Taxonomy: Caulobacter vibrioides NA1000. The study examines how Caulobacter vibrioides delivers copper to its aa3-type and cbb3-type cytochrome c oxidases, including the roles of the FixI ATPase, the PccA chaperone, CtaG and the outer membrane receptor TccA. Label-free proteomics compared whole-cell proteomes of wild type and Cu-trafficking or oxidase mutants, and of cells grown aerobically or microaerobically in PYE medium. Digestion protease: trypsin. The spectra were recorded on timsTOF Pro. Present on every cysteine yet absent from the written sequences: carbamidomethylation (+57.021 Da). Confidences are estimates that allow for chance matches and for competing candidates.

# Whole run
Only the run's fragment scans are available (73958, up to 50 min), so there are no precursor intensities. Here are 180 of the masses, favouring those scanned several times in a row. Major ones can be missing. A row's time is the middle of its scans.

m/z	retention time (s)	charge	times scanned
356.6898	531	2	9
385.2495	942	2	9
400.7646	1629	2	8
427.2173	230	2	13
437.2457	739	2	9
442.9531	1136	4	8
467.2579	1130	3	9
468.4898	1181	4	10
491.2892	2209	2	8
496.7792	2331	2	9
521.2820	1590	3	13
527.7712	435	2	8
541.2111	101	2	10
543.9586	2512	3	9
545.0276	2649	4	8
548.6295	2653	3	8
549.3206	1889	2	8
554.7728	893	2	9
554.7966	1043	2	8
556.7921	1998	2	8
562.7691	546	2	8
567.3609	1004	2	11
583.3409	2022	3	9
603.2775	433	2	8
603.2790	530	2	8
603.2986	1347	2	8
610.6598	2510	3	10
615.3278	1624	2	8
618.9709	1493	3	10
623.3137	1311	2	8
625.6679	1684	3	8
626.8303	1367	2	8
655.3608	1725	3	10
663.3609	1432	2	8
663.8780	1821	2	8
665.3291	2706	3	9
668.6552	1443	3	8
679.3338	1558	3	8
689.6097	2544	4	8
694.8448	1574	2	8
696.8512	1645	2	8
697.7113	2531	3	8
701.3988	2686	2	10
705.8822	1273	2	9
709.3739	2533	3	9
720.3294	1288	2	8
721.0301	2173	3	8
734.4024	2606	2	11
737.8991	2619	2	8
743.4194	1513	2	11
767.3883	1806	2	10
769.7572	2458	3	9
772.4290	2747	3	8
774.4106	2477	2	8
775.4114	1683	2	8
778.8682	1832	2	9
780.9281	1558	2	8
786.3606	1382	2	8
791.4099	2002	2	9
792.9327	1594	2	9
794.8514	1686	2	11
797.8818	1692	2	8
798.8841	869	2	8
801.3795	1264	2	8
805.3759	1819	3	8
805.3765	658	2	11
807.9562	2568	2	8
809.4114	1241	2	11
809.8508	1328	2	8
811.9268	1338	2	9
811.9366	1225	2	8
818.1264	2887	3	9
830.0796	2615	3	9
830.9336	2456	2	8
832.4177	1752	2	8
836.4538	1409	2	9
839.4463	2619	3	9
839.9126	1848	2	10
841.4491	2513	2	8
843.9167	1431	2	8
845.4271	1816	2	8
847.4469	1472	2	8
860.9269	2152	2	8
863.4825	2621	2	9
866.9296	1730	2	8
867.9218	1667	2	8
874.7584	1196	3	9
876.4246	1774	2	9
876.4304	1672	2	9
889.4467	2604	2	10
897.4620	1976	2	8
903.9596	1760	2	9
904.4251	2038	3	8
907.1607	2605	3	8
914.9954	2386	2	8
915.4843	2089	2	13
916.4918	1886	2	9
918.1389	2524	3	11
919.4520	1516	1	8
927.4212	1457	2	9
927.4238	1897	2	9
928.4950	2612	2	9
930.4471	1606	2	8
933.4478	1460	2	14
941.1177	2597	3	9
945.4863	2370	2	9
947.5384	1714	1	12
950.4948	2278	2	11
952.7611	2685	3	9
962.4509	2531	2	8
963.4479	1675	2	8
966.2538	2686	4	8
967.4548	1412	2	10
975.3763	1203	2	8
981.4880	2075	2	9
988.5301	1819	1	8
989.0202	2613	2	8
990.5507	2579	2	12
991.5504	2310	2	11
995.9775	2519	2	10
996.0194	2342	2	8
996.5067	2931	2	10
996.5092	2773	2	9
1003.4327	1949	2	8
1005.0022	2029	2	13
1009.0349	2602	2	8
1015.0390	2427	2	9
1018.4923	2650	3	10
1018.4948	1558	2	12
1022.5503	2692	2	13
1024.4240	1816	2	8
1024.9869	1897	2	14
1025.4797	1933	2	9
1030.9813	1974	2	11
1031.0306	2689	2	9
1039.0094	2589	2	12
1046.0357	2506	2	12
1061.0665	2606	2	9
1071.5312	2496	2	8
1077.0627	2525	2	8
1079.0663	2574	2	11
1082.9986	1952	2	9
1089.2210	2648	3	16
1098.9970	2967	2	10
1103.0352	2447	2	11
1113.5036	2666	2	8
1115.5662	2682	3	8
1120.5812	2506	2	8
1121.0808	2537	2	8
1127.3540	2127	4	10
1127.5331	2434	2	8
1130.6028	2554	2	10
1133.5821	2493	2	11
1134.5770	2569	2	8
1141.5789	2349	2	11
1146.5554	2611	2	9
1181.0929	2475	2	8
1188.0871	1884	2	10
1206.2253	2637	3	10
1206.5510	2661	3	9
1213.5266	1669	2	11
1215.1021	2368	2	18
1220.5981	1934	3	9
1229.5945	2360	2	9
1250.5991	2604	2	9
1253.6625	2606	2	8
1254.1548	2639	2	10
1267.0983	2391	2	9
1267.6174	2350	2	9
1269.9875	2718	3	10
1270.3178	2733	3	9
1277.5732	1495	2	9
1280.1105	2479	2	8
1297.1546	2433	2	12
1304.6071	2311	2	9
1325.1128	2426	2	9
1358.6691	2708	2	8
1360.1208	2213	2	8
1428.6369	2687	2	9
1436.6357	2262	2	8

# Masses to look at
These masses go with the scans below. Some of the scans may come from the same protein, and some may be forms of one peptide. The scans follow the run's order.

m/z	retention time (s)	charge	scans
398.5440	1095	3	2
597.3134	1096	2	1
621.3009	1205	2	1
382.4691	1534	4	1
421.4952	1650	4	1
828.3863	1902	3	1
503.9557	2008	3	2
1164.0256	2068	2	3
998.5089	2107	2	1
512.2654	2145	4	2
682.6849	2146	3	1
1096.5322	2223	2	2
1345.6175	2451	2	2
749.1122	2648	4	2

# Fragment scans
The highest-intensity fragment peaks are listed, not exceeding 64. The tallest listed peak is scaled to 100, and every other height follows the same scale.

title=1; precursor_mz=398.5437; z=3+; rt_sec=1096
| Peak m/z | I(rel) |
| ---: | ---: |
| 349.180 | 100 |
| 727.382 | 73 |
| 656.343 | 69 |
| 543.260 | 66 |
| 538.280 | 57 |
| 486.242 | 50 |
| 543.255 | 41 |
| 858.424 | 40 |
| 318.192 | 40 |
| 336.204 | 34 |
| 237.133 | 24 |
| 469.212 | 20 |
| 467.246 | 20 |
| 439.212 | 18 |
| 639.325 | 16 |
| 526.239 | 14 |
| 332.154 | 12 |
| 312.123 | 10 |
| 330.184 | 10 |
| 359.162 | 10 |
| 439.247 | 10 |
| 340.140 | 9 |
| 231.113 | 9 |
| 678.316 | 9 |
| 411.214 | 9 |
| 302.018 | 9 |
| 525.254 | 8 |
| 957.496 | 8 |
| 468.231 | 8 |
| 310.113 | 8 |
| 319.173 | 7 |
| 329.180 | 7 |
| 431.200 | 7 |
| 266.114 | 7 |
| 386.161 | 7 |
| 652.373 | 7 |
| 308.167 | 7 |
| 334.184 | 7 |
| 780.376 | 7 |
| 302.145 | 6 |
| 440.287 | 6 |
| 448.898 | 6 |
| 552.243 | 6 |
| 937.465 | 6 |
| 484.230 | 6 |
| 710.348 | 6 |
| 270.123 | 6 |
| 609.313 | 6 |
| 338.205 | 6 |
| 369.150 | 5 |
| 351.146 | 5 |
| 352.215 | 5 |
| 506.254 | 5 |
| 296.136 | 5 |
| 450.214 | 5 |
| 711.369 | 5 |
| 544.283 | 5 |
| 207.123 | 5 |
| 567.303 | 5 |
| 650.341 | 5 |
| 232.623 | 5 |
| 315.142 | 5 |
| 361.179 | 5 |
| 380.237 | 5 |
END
Ranked matches:
1. HVVMALGHSSR [0.99]
Protein: FAD-dependent dehydrogenase (CCNA_01490, A0A0H3C7H0)
Peak labels: 237.13: b2, 318.19: b3-H2O, 330.18: VVM internal, 332.15: y3-NH3, 336.20: b3, 349.18: y3, 369.15: GHSS internal, 439.25: a4, 467.25: b4, 468.23: y4-H2O, 469.21: y4-NH3, 486.24: y4, 525.25: y5-H2O, 526.24: y5-NH3, 538.28: b5, 543.26: y5, 639.33: y6-NH3, 656.34: y6, 710.35: y7-NH3, 727.38: y7, 858.42: y8, 957.50: y9

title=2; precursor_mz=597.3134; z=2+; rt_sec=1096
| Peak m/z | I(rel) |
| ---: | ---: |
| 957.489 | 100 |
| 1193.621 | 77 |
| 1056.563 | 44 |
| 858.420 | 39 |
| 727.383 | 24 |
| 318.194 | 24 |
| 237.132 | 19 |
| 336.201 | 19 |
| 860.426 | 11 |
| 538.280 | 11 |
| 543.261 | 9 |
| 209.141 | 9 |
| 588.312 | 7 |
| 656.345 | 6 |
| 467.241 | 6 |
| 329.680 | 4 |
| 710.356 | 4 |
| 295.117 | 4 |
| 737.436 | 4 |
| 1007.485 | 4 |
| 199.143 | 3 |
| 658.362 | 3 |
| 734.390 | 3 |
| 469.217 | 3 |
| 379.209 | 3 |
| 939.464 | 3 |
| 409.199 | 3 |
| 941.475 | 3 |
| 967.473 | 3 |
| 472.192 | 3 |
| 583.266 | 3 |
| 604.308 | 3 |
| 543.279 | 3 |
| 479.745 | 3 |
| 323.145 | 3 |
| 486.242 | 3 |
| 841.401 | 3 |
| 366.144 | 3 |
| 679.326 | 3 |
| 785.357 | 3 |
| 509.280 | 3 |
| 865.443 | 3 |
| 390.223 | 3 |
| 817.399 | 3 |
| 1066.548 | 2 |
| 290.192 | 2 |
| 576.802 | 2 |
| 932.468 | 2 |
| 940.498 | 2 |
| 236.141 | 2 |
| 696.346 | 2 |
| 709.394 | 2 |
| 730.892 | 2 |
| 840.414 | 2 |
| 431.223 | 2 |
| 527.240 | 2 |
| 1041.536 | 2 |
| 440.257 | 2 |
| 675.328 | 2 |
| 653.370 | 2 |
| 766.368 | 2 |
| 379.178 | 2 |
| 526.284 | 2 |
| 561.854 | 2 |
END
The same neutral mass as scan 1, in a different charge state and at about the same time. Recurring here: scan 1's b4, b5, y4, y5, y6, y7, y8 and y9.
Ranked matches:
1. HVVMALGHSSR [0.99]
Protein: FAD-dependent dehydrogenase (CCNA_01490, A0A0H3C7H0)
Peak labels: 199.14: VV internal, 209.14: a2, 237.13: b2, 318.19: b3-H2O, 336.20: b3, 379.21: ALGH internal, 467.24: b4, 469.22: y4-NH3, 486.24: y4, 538.28: b5, 543.26: y5, 588.31: precursor-H2O^2, 656.35: y6, 710.36: y7-NH3, 727.38: y7, 840.41: y8-H2O, 841.40: y8-NH3, 858.42: y8, 932.47: b9, 957.49: y9, 1056.56: y10, 1193.62: precursor

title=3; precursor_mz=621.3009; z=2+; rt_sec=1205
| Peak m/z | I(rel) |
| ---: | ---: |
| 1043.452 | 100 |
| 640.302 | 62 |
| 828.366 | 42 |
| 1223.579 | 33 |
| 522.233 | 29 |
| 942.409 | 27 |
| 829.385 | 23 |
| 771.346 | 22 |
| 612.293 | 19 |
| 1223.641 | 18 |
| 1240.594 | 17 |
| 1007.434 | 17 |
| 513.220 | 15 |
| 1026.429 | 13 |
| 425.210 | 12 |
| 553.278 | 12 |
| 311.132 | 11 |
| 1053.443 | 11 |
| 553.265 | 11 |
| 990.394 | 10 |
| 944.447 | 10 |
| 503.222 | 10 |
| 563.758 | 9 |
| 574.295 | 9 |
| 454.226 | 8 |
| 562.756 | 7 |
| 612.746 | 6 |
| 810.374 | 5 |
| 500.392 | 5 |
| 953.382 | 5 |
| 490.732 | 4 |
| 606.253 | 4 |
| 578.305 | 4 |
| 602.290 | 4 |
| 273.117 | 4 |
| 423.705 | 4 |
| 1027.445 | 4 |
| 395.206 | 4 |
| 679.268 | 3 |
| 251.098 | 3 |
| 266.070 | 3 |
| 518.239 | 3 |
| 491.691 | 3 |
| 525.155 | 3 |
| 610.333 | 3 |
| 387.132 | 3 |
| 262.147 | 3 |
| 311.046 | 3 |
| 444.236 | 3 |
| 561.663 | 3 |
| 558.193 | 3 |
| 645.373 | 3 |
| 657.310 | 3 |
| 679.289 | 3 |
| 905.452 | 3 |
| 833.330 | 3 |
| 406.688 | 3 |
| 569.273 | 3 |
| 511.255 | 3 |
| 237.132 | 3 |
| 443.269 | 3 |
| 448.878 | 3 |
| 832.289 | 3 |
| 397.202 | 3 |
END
Ranked matches:
1. VVTNGMSQYSR [0.99]
Protein: FAD-dependent dehydrogenase (CCNA_01490, A0A0H3C7H0)
Peak labels: 262.15: y2, 273.12: TNG internal, 397.20: b4-NH3, 425.21: y3, 454.23: b5-NH3, 513.22: y9-H2O^2, 522.23: y9^2, 553.28: y4, 562.76: y10-H2O^2, 602.29: b6, 612.29: precursor-H2O^2, 640.30: y5, 771.35: y6, 828.37: y7, 942.41: y8, 1026.43: y9-NH3, 1043.45: y9

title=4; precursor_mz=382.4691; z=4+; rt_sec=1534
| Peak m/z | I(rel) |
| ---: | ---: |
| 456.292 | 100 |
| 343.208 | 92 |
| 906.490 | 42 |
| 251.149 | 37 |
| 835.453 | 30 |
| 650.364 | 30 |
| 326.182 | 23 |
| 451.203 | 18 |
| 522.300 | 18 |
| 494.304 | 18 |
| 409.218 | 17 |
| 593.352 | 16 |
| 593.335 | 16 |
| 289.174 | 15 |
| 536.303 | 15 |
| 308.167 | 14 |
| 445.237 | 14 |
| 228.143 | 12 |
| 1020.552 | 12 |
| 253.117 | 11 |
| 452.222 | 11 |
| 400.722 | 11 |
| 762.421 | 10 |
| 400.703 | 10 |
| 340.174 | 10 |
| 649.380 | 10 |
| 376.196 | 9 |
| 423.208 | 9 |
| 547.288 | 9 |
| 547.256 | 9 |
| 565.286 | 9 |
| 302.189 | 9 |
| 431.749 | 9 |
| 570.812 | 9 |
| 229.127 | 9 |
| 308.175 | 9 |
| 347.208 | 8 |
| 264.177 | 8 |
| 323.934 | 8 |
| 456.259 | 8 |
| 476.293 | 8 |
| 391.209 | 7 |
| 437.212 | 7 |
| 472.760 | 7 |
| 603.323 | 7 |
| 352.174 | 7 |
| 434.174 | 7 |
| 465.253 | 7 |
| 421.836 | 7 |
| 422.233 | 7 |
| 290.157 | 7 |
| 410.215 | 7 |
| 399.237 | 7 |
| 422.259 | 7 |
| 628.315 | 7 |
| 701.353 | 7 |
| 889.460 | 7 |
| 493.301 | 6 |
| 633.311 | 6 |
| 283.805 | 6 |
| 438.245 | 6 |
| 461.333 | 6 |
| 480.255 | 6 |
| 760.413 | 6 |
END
Ranked matches:
1. VTGLHIAGQGHLPAR [0.90]
Protein: FAD-dependent dehydrogenase (CCNA_01490, A0A0H3C7H0)
Peak labels: 229.13: y2-NH3, 251.15: LH internal, 326.18: y3-NH3, 343.21: y3, 409.22: TGLH internal, 445.24: y9-NH3^2, 456.29: y4, 593.35: y5, 835.45: y8, 889.46: y9-NH3, 906.49: y9

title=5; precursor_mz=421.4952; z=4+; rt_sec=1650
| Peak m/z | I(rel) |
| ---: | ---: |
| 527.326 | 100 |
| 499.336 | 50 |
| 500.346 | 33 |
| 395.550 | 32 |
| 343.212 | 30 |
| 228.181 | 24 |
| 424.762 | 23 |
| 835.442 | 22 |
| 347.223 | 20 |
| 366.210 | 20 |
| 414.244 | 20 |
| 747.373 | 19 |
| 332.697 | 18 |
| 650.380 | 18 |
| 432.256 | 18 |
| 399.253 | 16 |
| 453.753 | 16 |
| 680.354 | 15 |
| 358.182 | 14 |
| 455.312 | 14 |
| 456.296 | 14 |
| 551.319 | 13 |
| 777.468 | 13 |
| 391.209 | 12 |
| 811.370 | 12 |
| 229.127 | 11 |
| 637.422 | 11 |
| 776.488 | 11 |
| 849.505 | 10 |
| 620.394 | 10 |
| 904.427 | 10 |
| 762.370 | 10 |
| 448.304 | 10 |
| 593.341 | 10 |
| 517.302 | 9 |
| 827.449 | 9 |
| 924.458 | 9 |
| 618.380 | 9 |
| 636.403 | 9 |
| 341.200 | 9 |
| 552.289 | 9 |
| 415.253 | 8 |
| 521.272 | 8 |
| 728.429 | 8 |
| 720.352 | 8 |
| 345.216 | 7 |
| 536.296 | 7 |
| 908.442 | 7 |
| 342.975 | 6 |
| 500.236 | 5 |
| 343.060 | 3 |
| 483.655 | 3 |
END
Against scan 4, this peptide measures about 156.10 Da heavier. Recurring here: scan 4's y3, y4, y5 and y8.
Ranked matches:
1. RVTGLHIAGQGHLPAR [0.99]
Protein: FAD-dependent dehydrogenase (CCNA_01490, A0A0H3C7H0)
Peak labels: 228.18: a2, 229.13: y2-NH3, 332.70: b6^2, 343.21: y3, 414.24: b4, 424.76: b8^2, 453.75: y9^2, 456.30: y4, 499.34: a5, 517.30: b10^2, 527.33: b5, 593.34: y5, 650.38: y6, 777.47: b7, 835.44: y8

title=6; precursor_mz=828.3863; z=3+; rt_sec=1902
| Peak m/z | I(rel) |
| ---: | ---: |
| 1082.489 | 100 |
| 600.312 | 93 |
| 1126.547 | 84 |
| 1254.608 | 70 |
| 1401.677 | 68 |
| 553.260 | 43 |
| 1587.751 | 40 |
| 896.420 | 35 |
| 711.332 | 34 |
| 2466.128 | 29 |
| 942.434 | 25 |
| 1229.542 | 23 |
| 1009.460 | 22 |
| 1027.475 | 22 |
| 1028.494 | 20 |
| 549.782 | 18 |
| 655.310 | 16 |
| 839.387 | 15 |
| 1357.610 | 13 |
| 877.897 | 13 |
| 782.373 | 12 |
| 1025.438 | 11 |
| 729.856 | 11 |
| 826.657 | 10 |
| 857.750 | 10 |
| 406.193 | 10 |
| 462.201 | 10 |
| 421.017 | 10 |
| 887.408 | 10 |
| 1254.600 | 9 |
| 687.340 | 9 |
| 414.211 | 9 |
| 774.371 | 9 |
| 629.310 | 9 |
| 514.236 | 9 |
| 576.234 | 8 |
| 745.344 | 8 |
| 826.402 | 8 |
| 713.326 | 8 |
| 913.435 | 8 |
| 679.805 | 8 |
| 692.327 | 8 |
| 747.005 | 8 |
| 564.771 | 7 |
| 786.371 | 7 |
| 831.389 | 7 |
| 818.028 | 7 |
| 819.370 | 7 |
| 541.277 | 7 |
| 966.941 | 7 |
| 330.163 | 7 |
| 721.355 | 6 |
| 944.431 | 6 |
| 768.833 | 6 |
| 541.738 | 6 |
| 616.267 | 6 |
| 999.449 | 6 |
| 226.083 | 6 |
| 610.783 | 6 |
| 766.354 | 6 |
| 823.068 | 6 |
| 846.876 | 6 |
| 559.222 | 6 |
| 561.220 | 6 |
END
Ranked matches:
1. RSELNPESNVQFGEGGAGTFSDGK [0.99]
Protein: FAD-dependent dehydrogenase (CCNA_01490, A0A0H3C7H0)
Peak labels: 406.19: y4, 462.20: QFGE internal, 514.24: b9^2, 541.74: y12^2, 553.26: y5, 600.31: b5, 655.31: PESNVQ internal, 692.33: b12-H2O^2, 711.33: y7, 729.86: b13^2, 782.37: y8, 826.40: b7, 839.39: y9, 877.90: b17-H2O^2, 896.42: y10, 913.44: b8, 942.43: y19^2, 999.45: y20^2, 1009.46: b9-H2O, 1025.44: y11, 1027.48: b9, 1082.49: y12, 1126.55: b10, 1229.54: y13, 1254.61: b11, 1357.61: y14, 1401.68: b12, 1587.75: b14

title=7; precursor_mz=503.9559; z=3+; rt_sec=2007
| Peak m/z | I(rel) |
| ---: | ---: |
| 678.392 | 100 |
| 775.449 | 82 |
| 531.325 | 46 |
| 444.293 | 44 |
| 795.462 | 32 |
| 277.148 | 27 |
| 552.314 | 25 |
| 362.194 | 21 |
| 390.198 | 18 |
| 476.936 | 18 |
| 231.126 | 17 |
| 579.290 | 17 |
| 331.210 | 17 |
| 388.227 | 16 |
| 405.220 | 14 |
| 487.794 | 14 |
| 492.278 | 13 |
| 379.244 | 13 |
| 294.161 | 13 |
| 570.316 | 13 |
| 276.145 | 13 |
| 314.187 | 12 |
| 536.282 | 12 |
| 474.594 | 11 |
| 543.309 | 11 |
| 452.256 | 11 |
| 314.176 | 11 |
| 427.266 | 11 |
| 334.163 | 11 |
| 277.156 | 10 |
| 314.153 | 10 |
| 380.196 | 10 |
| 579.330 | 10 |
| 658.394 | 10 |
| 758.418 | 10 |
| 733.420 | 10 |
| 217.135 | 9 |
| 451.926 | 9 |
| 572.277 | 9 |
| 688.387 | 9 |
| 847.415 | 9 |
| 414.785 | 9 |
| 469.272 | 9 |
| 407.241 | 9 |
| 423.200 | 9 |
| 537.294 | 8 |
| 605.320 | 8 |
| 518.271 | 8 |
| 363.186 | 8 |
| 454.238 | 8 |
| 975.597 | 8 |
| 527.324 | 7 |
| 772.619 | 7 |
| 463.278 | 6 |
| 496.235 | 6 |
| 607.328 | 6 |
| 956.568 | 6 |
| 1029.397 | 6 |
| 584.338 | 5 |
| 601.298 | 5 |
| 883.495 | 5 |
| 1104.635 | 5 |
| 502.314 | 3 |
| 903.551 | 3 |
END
Ranked matches:
1. GVHIEAKPFSIGVR [0.99]
Protein: FAD-dependent dehydrogenase (CCNA_01490, A0A0H3C7H0)
Peak labels: 276.15: b3-H2O, 294.16: b3, 314.19: y3-NH3, 331.21: y3, 379.24: a4, 380.20: HIE internal, 388.23: y7^2, 407.24: b4, 427.27: y4-NH3, 444.29: y4, 451.93: y12^3, 452.26: y12^3 13C, 487.79: y9^2, 518.27: b5-H2O, 531.33: y5, 536.28: b5, 543.31: y10-H2O^2, 552.31: y10^2, 579.33: a6, 607.33: b6, 678.39: y6, 758.42: y7-NH3, 775.45: y7, 903.55: y8, 956.57: y9-H2O

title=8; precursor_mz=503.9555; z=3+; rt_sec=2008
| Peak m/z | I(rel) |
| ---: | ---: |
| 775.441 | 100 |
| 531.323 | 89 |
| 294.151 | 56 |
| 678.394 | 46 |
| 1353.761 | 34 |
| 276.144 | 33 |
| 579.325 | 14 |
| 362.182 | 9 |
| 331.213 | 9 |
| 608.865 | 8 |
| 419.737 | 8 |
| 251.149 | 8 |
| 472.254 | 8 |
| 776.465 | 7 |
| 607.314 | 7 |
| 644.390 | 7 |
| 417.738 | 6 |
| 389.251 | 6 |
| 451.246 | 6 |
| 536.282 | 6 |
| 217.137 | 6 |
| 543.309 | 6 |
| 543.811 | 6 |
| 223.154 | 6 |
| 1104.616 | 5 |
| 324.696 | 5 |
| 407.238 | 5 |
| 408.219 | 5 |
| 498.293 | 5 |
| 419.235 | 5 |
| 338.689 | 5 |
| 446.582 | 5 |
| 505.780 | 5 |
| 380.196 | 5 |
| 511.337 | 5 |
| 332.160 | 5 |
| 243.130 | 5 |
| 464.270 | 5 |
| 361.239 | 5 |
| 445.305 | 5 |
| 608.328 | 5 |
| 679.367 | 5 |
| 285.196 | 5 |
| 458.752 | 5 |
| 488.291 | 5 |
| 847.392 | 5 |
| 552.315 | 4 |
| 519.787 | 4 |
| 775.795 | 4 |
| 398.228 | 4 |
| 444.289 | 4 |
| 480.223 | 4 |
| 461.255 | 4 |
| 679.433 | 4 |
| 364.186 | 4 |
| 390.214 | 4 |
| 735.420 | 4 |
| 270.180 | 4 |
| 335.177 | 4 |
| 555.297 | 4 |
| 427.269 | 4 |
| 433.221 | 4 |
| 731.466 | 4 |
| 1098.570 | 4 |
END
Same precursor as scan 7 and at about the same time. The peaks in common include scan 7's b5, b6, y3, y4, y5, y6, y7 and y10^2.
Ranked matches:
1. GVHIEAKPFSIGVR [0.99]
Protein: FAD-dependent dehydrogenase (CCNA_01490, A0A0H3C7H0)
Peak labels: 223.15: HI-CO internal, 251.15: HI internal, 270.18: IGV internal, 276.14: b3-H2O, 294.15: b3, 331.21: y3, 332.16: PFS internal, 407.24: b4, 408.22: b8-NH3^2, 427.27: y4-NH3, 444.29: y4, 531.32: y5, 536.28: b5, 543.31: y10-H2O^2, 543.81: y10-NH3^2, 552.32: y10^2, 579.33: a6, 607.31: b6, 608.87: y11^2, 678.39: y6, 735.42: b7, 775.44: y7, 1353.76: y12

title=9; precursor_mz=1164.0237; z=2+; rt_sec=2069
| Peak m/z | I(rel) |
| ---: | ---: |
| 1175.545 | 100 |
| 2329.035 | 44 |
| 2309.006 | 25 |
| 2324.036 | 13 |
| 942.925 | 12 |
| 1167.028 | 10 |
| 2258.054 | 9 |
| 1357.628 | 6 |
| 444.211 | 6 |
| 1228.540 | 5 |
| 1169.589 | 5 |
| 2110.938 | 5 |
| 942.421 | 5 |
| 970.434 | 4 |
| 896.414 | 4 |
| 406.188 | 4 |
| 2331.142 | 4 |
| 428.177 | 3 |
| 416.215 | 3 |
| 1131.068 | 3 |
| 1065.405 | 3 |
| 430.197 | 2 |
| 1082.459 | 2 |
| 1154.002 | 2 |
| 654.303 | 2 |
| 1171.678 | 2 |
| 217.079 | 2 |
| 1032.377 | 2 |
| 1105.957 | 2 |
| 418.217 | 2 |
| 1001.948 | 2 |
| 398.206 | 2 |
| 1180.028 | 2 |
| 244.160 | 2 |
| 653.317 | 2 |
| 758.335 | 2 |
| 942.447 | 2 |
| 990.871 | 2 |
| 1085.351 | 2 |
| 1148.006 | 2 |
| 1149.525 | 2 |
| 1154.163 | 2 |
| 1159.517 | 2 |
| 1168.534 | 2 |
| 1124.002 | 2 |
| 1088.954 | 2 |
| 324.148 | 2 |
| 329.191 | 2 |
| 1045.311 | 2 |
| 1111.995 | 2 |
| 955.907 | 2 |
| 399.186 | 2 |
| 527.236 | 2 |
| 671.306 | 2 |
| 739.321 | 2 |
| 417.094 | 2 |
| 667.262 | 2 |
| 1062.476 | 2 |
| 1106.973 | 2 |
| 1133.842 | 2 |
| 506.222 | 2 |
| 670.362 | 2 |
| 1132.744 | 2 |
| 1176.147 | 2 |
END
Against scan 6, this peptide measures about 156.10 Da lighter. Shared peaks include that scan's y4, y10 and y19^2. Moved by the same mass: that scan's b5 to 444.21 (b4 here), b10 to 970.43 (b9 here).
Ranked matches:
1. SELNPESNVQFGEGGAGTFSDGK [0.90]
Protein: FAD-dependent dehydrogenase (CCNA_01490, A0A0H3C7H0)
Peak labels: 217.08: b2, 406.19: y4, 444.21: b4, 654.30: y6, 739.32: b7-H2O, 896.41: y10, 942.42: y19^2, 942.45: a9, 970.43: b9, 1082.46: y12, 1112.00: y22-NH3^2, 1228.54: b11-NH3, 2110.94: y21

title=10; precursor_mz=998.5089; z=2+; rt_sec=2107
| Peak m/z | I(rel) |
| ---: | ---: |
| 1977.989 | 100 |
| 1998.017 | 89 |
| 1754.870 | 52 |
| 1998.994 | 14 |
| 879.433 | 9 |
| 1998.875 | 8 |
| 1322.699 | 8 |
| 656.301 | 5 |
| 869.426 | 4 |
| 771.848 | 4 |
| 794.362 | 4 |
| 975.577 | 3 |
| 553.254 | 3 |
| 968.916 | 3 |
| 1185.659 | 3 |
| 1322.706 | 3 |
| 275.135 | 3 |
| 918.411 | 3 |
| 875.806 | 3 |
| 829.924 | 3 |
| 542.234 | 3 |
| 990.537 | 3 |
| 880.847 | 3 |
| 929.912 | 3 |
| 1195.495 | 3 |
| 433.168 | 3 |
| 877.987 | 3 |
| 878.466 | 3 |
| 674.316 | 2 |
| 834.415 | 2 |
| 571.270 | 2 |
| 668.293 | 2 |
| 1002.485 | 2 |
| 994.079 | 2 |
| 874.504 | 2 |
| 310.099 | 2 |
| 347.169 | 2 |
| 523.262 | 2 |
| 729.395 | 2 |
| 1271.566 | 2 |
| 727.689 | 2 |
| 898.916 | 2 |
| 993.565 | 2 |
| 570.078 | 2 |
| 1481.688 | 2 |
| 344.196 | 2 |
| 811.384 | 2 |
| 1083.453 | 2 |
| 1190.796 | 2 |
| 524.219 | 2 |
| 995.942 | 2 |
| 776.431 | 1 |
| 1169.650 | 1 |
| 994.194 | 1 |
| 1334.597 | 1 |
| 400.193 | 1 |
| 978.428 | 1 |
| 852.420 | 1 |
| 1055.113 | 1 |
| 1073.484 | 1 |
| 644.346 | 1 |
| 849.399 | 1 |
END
Ranked matches:
1. QIPGYDHPDVVLTGVETR [0.60]
2. another sequence or form [0.40]
Protein: FAD-dependent dehydrogenase (CCNA_01490, A0A0H3C7H0), if the peptide is right
Peak labels: 553.25: b10-NH3^2, 644.35: y6-H2O, 656.30: b6-H2O, 674.32: b6, 794.36: b7-NH3, 811.38: b7, 852.42: b16-NH3^2, 869.43: y16-NH3^2, 874.50: y8, 1185.66: y11, 1322.71: y12, 1754.87: y16

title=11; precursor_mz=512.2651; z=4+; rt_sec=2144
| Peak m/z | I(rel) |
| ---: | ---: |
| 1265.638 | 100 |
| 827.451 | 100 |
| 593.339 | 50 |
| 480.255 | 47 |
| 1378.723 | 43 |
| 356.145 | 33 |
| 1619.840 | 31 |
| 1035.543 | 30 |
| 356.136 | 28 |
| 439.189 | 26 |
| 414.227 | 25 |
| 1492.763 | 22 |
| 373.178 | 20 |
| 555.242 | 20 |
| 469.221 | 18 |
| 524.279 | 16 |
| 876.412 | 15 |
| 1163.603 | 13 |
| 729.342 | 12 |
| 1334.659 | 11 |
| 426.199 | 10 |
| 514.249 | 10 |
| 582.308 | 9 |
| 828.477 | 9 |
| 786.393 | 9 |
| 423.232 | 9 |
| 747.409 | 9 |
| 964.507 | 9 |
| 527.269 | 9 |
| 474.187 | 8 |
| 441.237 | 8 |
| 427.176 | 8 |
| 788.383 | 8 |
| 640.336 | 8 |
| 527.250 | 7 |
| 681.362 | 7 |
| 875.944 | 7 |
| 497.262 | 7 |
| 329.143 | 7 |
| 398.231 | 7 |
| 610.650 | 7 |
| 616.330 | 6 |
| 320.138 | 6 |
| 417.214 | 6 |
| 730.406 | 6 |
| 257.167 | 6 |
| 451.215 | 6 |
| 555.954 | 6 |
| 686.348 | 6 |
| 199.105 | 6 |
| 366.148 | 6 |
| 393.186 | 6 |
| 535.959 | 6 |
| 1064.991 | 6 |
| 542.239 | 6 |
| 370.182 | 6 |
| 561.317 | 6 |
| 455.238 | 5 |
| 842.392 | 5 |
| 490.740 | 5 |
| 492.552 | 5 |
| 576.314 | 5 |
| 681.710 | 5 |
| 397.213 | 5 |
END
Ranked matches:
1. AGAPEEILTEAHPHIGTFR [0.99]
Protein: FAD-dependent dehydrogenase (CCNA_01490, A0A0H3C7H0)
Peak labels: 356.15: PEE internal, 414.23: y7^2, 423.23: y3, 426.20: b5, 480.26: y4, 555.24: b6, 576.31: y5-NH3, 582.31: PEEIL internal, 593.34: y5, 616.33: y16^3, 681.36: y12-NH3^2, 730.41: y6, 827.45: y7, 964.51: y8, 1035.54: y9, 1265.64: y11, 1378.72: y12

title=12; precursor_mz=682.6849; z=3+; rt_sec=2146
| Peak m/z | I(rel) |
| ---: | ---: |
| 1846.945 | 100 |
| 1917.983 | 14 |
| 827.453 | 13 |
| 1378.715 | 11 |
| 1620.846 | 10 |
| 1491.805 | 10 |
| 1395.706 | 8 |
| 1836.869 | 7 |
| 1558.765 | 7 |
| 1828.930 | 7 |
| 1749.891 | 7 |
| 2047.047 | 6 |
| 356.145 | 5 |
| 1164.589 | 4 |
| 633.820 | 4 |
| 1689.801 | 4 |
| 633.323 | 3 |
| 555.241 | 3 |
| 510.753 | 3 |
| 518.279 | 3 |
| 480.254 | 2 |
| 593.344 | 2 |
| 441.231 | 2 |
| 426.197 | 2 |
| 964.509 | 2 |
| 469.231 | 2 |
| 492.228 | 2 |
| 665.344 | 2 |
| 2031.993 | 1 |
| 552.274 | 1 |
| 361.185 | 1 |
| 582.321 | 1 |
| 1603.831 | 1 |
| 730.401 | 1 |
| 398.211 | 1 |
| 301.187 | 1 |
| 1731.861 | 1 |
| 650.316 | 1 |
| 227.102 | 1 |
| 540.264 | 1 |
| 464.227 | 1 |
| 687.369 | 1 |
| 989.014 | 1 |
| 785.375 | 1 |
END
Same neutral mass as scan 11, in a different charge state and at about the same time. Shared peaks include that scan's b5, b6, y4, y5, y6, y7, y8 and y12.
Ranked matches:
1. AGAPEEILTEAHPHIGTFR [0.99]
Protein: FAD-dependent dehydrogenase (CCNA_01490, A0A0H3C7H0)
Peak labels: 227.10: PE internal, 356.15: PEE internal, 426.20: b5, 469.23: PEEI internal, 480.25: y4, 518.28: y9^2, 555.24: b6, 593.34: y5, 633.32: y11^2, 633.82: y11^2 13C, 650.32: b7-H2O, 730.40: y6, 827.45: y7, 964.51: y8, 1164.59: y10, 1378.72: y12, 1491.81: y13, 1603.83: y14-NH3, 1620.85: y14, 1749.89: y15, 1828.93: y16-H2O, 1846.95: y16, 1917.98: y17

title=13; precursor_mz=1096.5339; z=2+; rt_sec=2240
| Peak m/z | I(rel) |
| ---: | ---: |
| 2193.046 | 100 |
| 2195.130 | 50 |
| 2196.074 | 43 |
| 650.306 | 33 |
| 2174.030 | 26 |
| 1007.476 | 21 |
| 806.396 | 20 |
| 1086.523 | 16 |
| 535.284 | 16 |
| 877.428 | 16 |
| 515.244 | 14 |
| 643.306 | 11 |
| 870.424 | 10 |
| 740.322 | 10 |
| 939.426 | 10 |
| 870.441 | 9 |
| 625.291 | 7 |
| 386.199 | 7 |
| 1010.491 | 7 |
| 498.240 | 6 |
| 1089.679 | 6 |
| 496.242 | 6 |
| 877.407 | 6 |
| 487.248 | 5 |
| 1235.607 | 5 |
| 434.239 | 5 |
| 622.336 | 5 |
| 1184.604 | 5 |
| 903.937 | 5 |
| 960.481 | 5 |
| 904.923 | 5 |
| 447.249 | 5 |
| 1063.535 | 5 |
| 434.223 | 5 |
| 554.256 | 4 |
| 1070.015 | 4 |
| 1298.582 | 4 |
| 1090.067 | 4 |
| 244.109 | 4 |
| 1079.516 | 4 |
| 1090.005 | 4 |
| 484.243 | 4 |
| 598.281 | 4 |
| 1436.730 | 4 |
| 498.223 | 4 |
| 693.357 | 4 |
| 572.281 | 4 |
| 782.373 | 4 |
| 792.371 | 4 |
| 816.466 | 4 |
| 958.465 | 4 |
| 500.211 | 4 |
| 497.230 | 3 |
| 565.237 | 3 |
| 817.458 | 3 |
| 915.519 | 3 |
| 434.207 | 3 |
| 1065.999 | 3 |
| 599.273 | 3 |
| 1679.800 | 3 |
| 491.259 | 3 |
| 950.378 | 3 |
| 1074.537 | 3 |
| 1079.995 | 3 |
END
Ranked matches:
1. GTNLEGANLSGAVMAGVDTSTAR [0.98]
Protein: Pentapeptide repeat protein (CCNA_02342, A0A0H3CBU5)
Peak labels: 386.20: b4, 434.24: y4, 487.25: a5, 497.23: b5-H2O, 498.22: b5-NH3, 515.24: b5, 535.28: y5, 554.26: b6-H2O, 625.29: b7-H2O, 643.31: b7, 650.31: y6, 740.32: b8-NH3, 806.40: y8, 870.42: b9, 877.43: y9, 903.94: y19^2, 960.48: y20^2, 1184.60: b13, 1235.61: y13, 1298.58: b14-NH3

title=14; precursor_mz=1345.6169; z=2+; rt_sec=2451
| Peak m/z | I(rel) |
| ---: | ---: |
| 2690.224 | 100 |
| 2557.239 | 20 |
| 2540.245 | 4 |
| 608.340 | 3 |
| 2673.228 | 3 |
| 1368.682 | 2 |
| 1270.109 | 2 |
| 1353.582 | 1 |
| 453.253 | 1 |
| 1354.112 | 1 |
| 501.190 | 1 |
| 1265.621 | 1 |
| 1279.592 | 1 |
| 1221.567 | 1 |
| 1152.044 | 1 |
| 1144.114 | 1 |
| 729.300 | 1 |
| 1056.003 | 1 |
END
Ranked matches:
1. QGEADEVNFSGATLDGSQFEGVSAFK [0.60]
2. another sequence or form [0.40]
Protein: Pentapeptide repeat protein (CCNA_02342, A0A0H3CBU5), if the peptide is right
Peak labels: 501.19: b5, 608.34: y6, 729.30: b7, 2690.22: precursor

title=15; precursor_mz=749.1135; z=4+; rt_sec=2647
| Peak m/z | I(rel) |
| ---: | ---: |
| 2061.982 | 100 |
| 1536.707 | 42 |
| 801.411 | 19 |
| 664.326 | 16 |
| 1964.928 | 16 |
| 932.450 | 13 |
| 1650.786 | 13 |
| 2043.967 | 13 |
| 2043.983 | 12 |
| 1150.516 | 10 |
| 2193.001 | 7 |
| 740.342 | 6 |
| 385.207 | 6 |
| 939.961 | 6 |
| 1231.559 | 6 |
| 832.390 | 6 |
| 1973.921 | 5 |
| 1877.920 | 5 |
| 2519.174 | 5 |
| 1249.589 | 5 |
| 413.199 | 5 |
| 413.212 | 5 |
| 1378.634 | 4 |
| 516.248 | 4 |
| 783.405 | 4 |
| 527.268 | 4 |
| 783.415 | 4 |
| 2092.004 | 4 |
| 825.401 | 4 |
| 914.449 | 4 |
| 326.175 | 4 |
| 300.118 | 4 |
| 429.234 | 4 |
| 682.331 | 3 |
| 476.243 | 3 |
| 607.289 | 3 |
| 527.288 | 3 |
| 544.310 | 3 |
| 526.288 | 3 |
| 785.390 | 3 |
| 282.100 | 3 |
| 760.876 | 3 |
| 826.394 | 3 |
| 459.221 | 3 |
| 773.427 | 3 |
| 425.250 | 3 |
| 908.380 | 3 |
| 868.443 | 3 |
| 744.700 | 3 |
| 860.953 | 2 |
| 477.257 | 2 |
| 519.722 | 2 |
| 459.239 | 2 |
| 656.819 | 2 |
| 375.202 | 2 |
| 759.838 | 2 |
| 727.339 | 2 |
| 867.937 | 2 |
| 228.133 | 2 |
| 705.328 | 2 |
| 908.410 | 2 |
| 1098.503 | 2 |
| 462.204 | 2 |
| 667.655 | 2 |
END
Ranked matches:
1. VQFTPDLMPSDILGTEVLEEDHGTGHR [0.99]
Protein: AAA-family ATPase (CCNA_02917, A0A0H3CBU4)
Peak labels: 228.13: b2, 300.12: PSD internal, 375.20: b3, 413.20: PSDI internal, 429.23: SDIL internal, 459.22: b4-NH3, 476.24: b4, 526.29: PSDIL internal, 527.27: y5, 664.33: y6, 740.34: y13^2, 759.84: y14-H2O^2, 783.41: b7-H2O, 801.41: b7, 825.40: y15^2, 908.41: y8, 914.45: b8-H2O, 932.45: b8, 1150.52: y10, 1231.56: b11, 1249.59: y11, 1378.63: y12, 1536.71: y14, 1877.92: y17, 1964.93: y18, 2043.97: y19-H2O, 2061.98: y19, 2193.00: y20

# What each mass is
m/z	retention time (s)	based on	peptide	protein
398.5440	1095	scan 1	HVVMALGHSSR	FAD-dependent dehydrogenase (A0A0H3C7H0)
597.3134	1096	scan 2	HVVMALGHSSR	FAD-dependent dehydrogenase (A0A0H3C7H0)
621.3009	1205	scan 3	VVTNGMSQYSR	FAD-dependent dehydrogenase (A0A0H3C7H0)
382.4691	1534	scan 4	VTGLHIAGQGHLPAR	FAD-dependent dehydrogenase (A0A0H3C7H0)
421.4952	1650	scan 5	RVTGLHIAGQGHLPAR	FAD-dependent dehydrogenase (A0A0H3C7H0)
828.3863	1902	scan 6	RSELNPESNVQFGEGGAGTFSDGK	FAD-dependent dehydrogenase (A0A0H3C7H0)
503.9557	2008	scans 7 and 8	GVHIEAKPFSIGVR	FAD-dependent dehydrogenase (A0A0H3C7H0)
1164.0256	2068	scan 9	SELNPESNVQFGEGGAGTFSDGK	FAD-dependent dehydrogenase (A0A0H3C7H0)
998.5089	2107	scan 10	QIPGYDHPDVVLTGVETR (uncertain)	FAD-dependent dehydrogenase (A0A0H3C7H0), if the peptide is right
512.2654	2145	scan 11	AGAPEEILTEAHPHIGTFR	FAD-dependent dehydrogenase (A0A0H3C7H0)
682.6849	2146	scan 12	AGAPEEILTEAHPHIGTFR	FAD-dependent dehydrogenase (A0A0H3C7H0)
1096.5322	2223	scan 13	GTNLEGANLSGAVMAGVDTSTAR	Pentapeptide repeat protein (A0A0H3CBU5)
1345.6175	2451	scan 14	QGEADEVNFSGATLDGSQFEGVSAFK (uncertain)	Pentapeptide repeat protein (A0A0H3CBU5), if the peptide is right
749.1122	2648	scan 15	VQFTPDLMPSDILGTEVLEEDHGTGHR	AAA-family ATPase (A0A0H3CBU4)

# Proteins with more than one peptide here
- Scans 1, 2, 3, 4, 5, 6, 7, 8, 9, 11 and 12: 8 peptides of FAD-dependent dehydrogenase (CCNA_01490, A0A0H3C7H0). These scans cover residues 145-168, 190-208, 247-273, 283-296 and 356-366 of its 546 residues. Scan 10 may belong here too.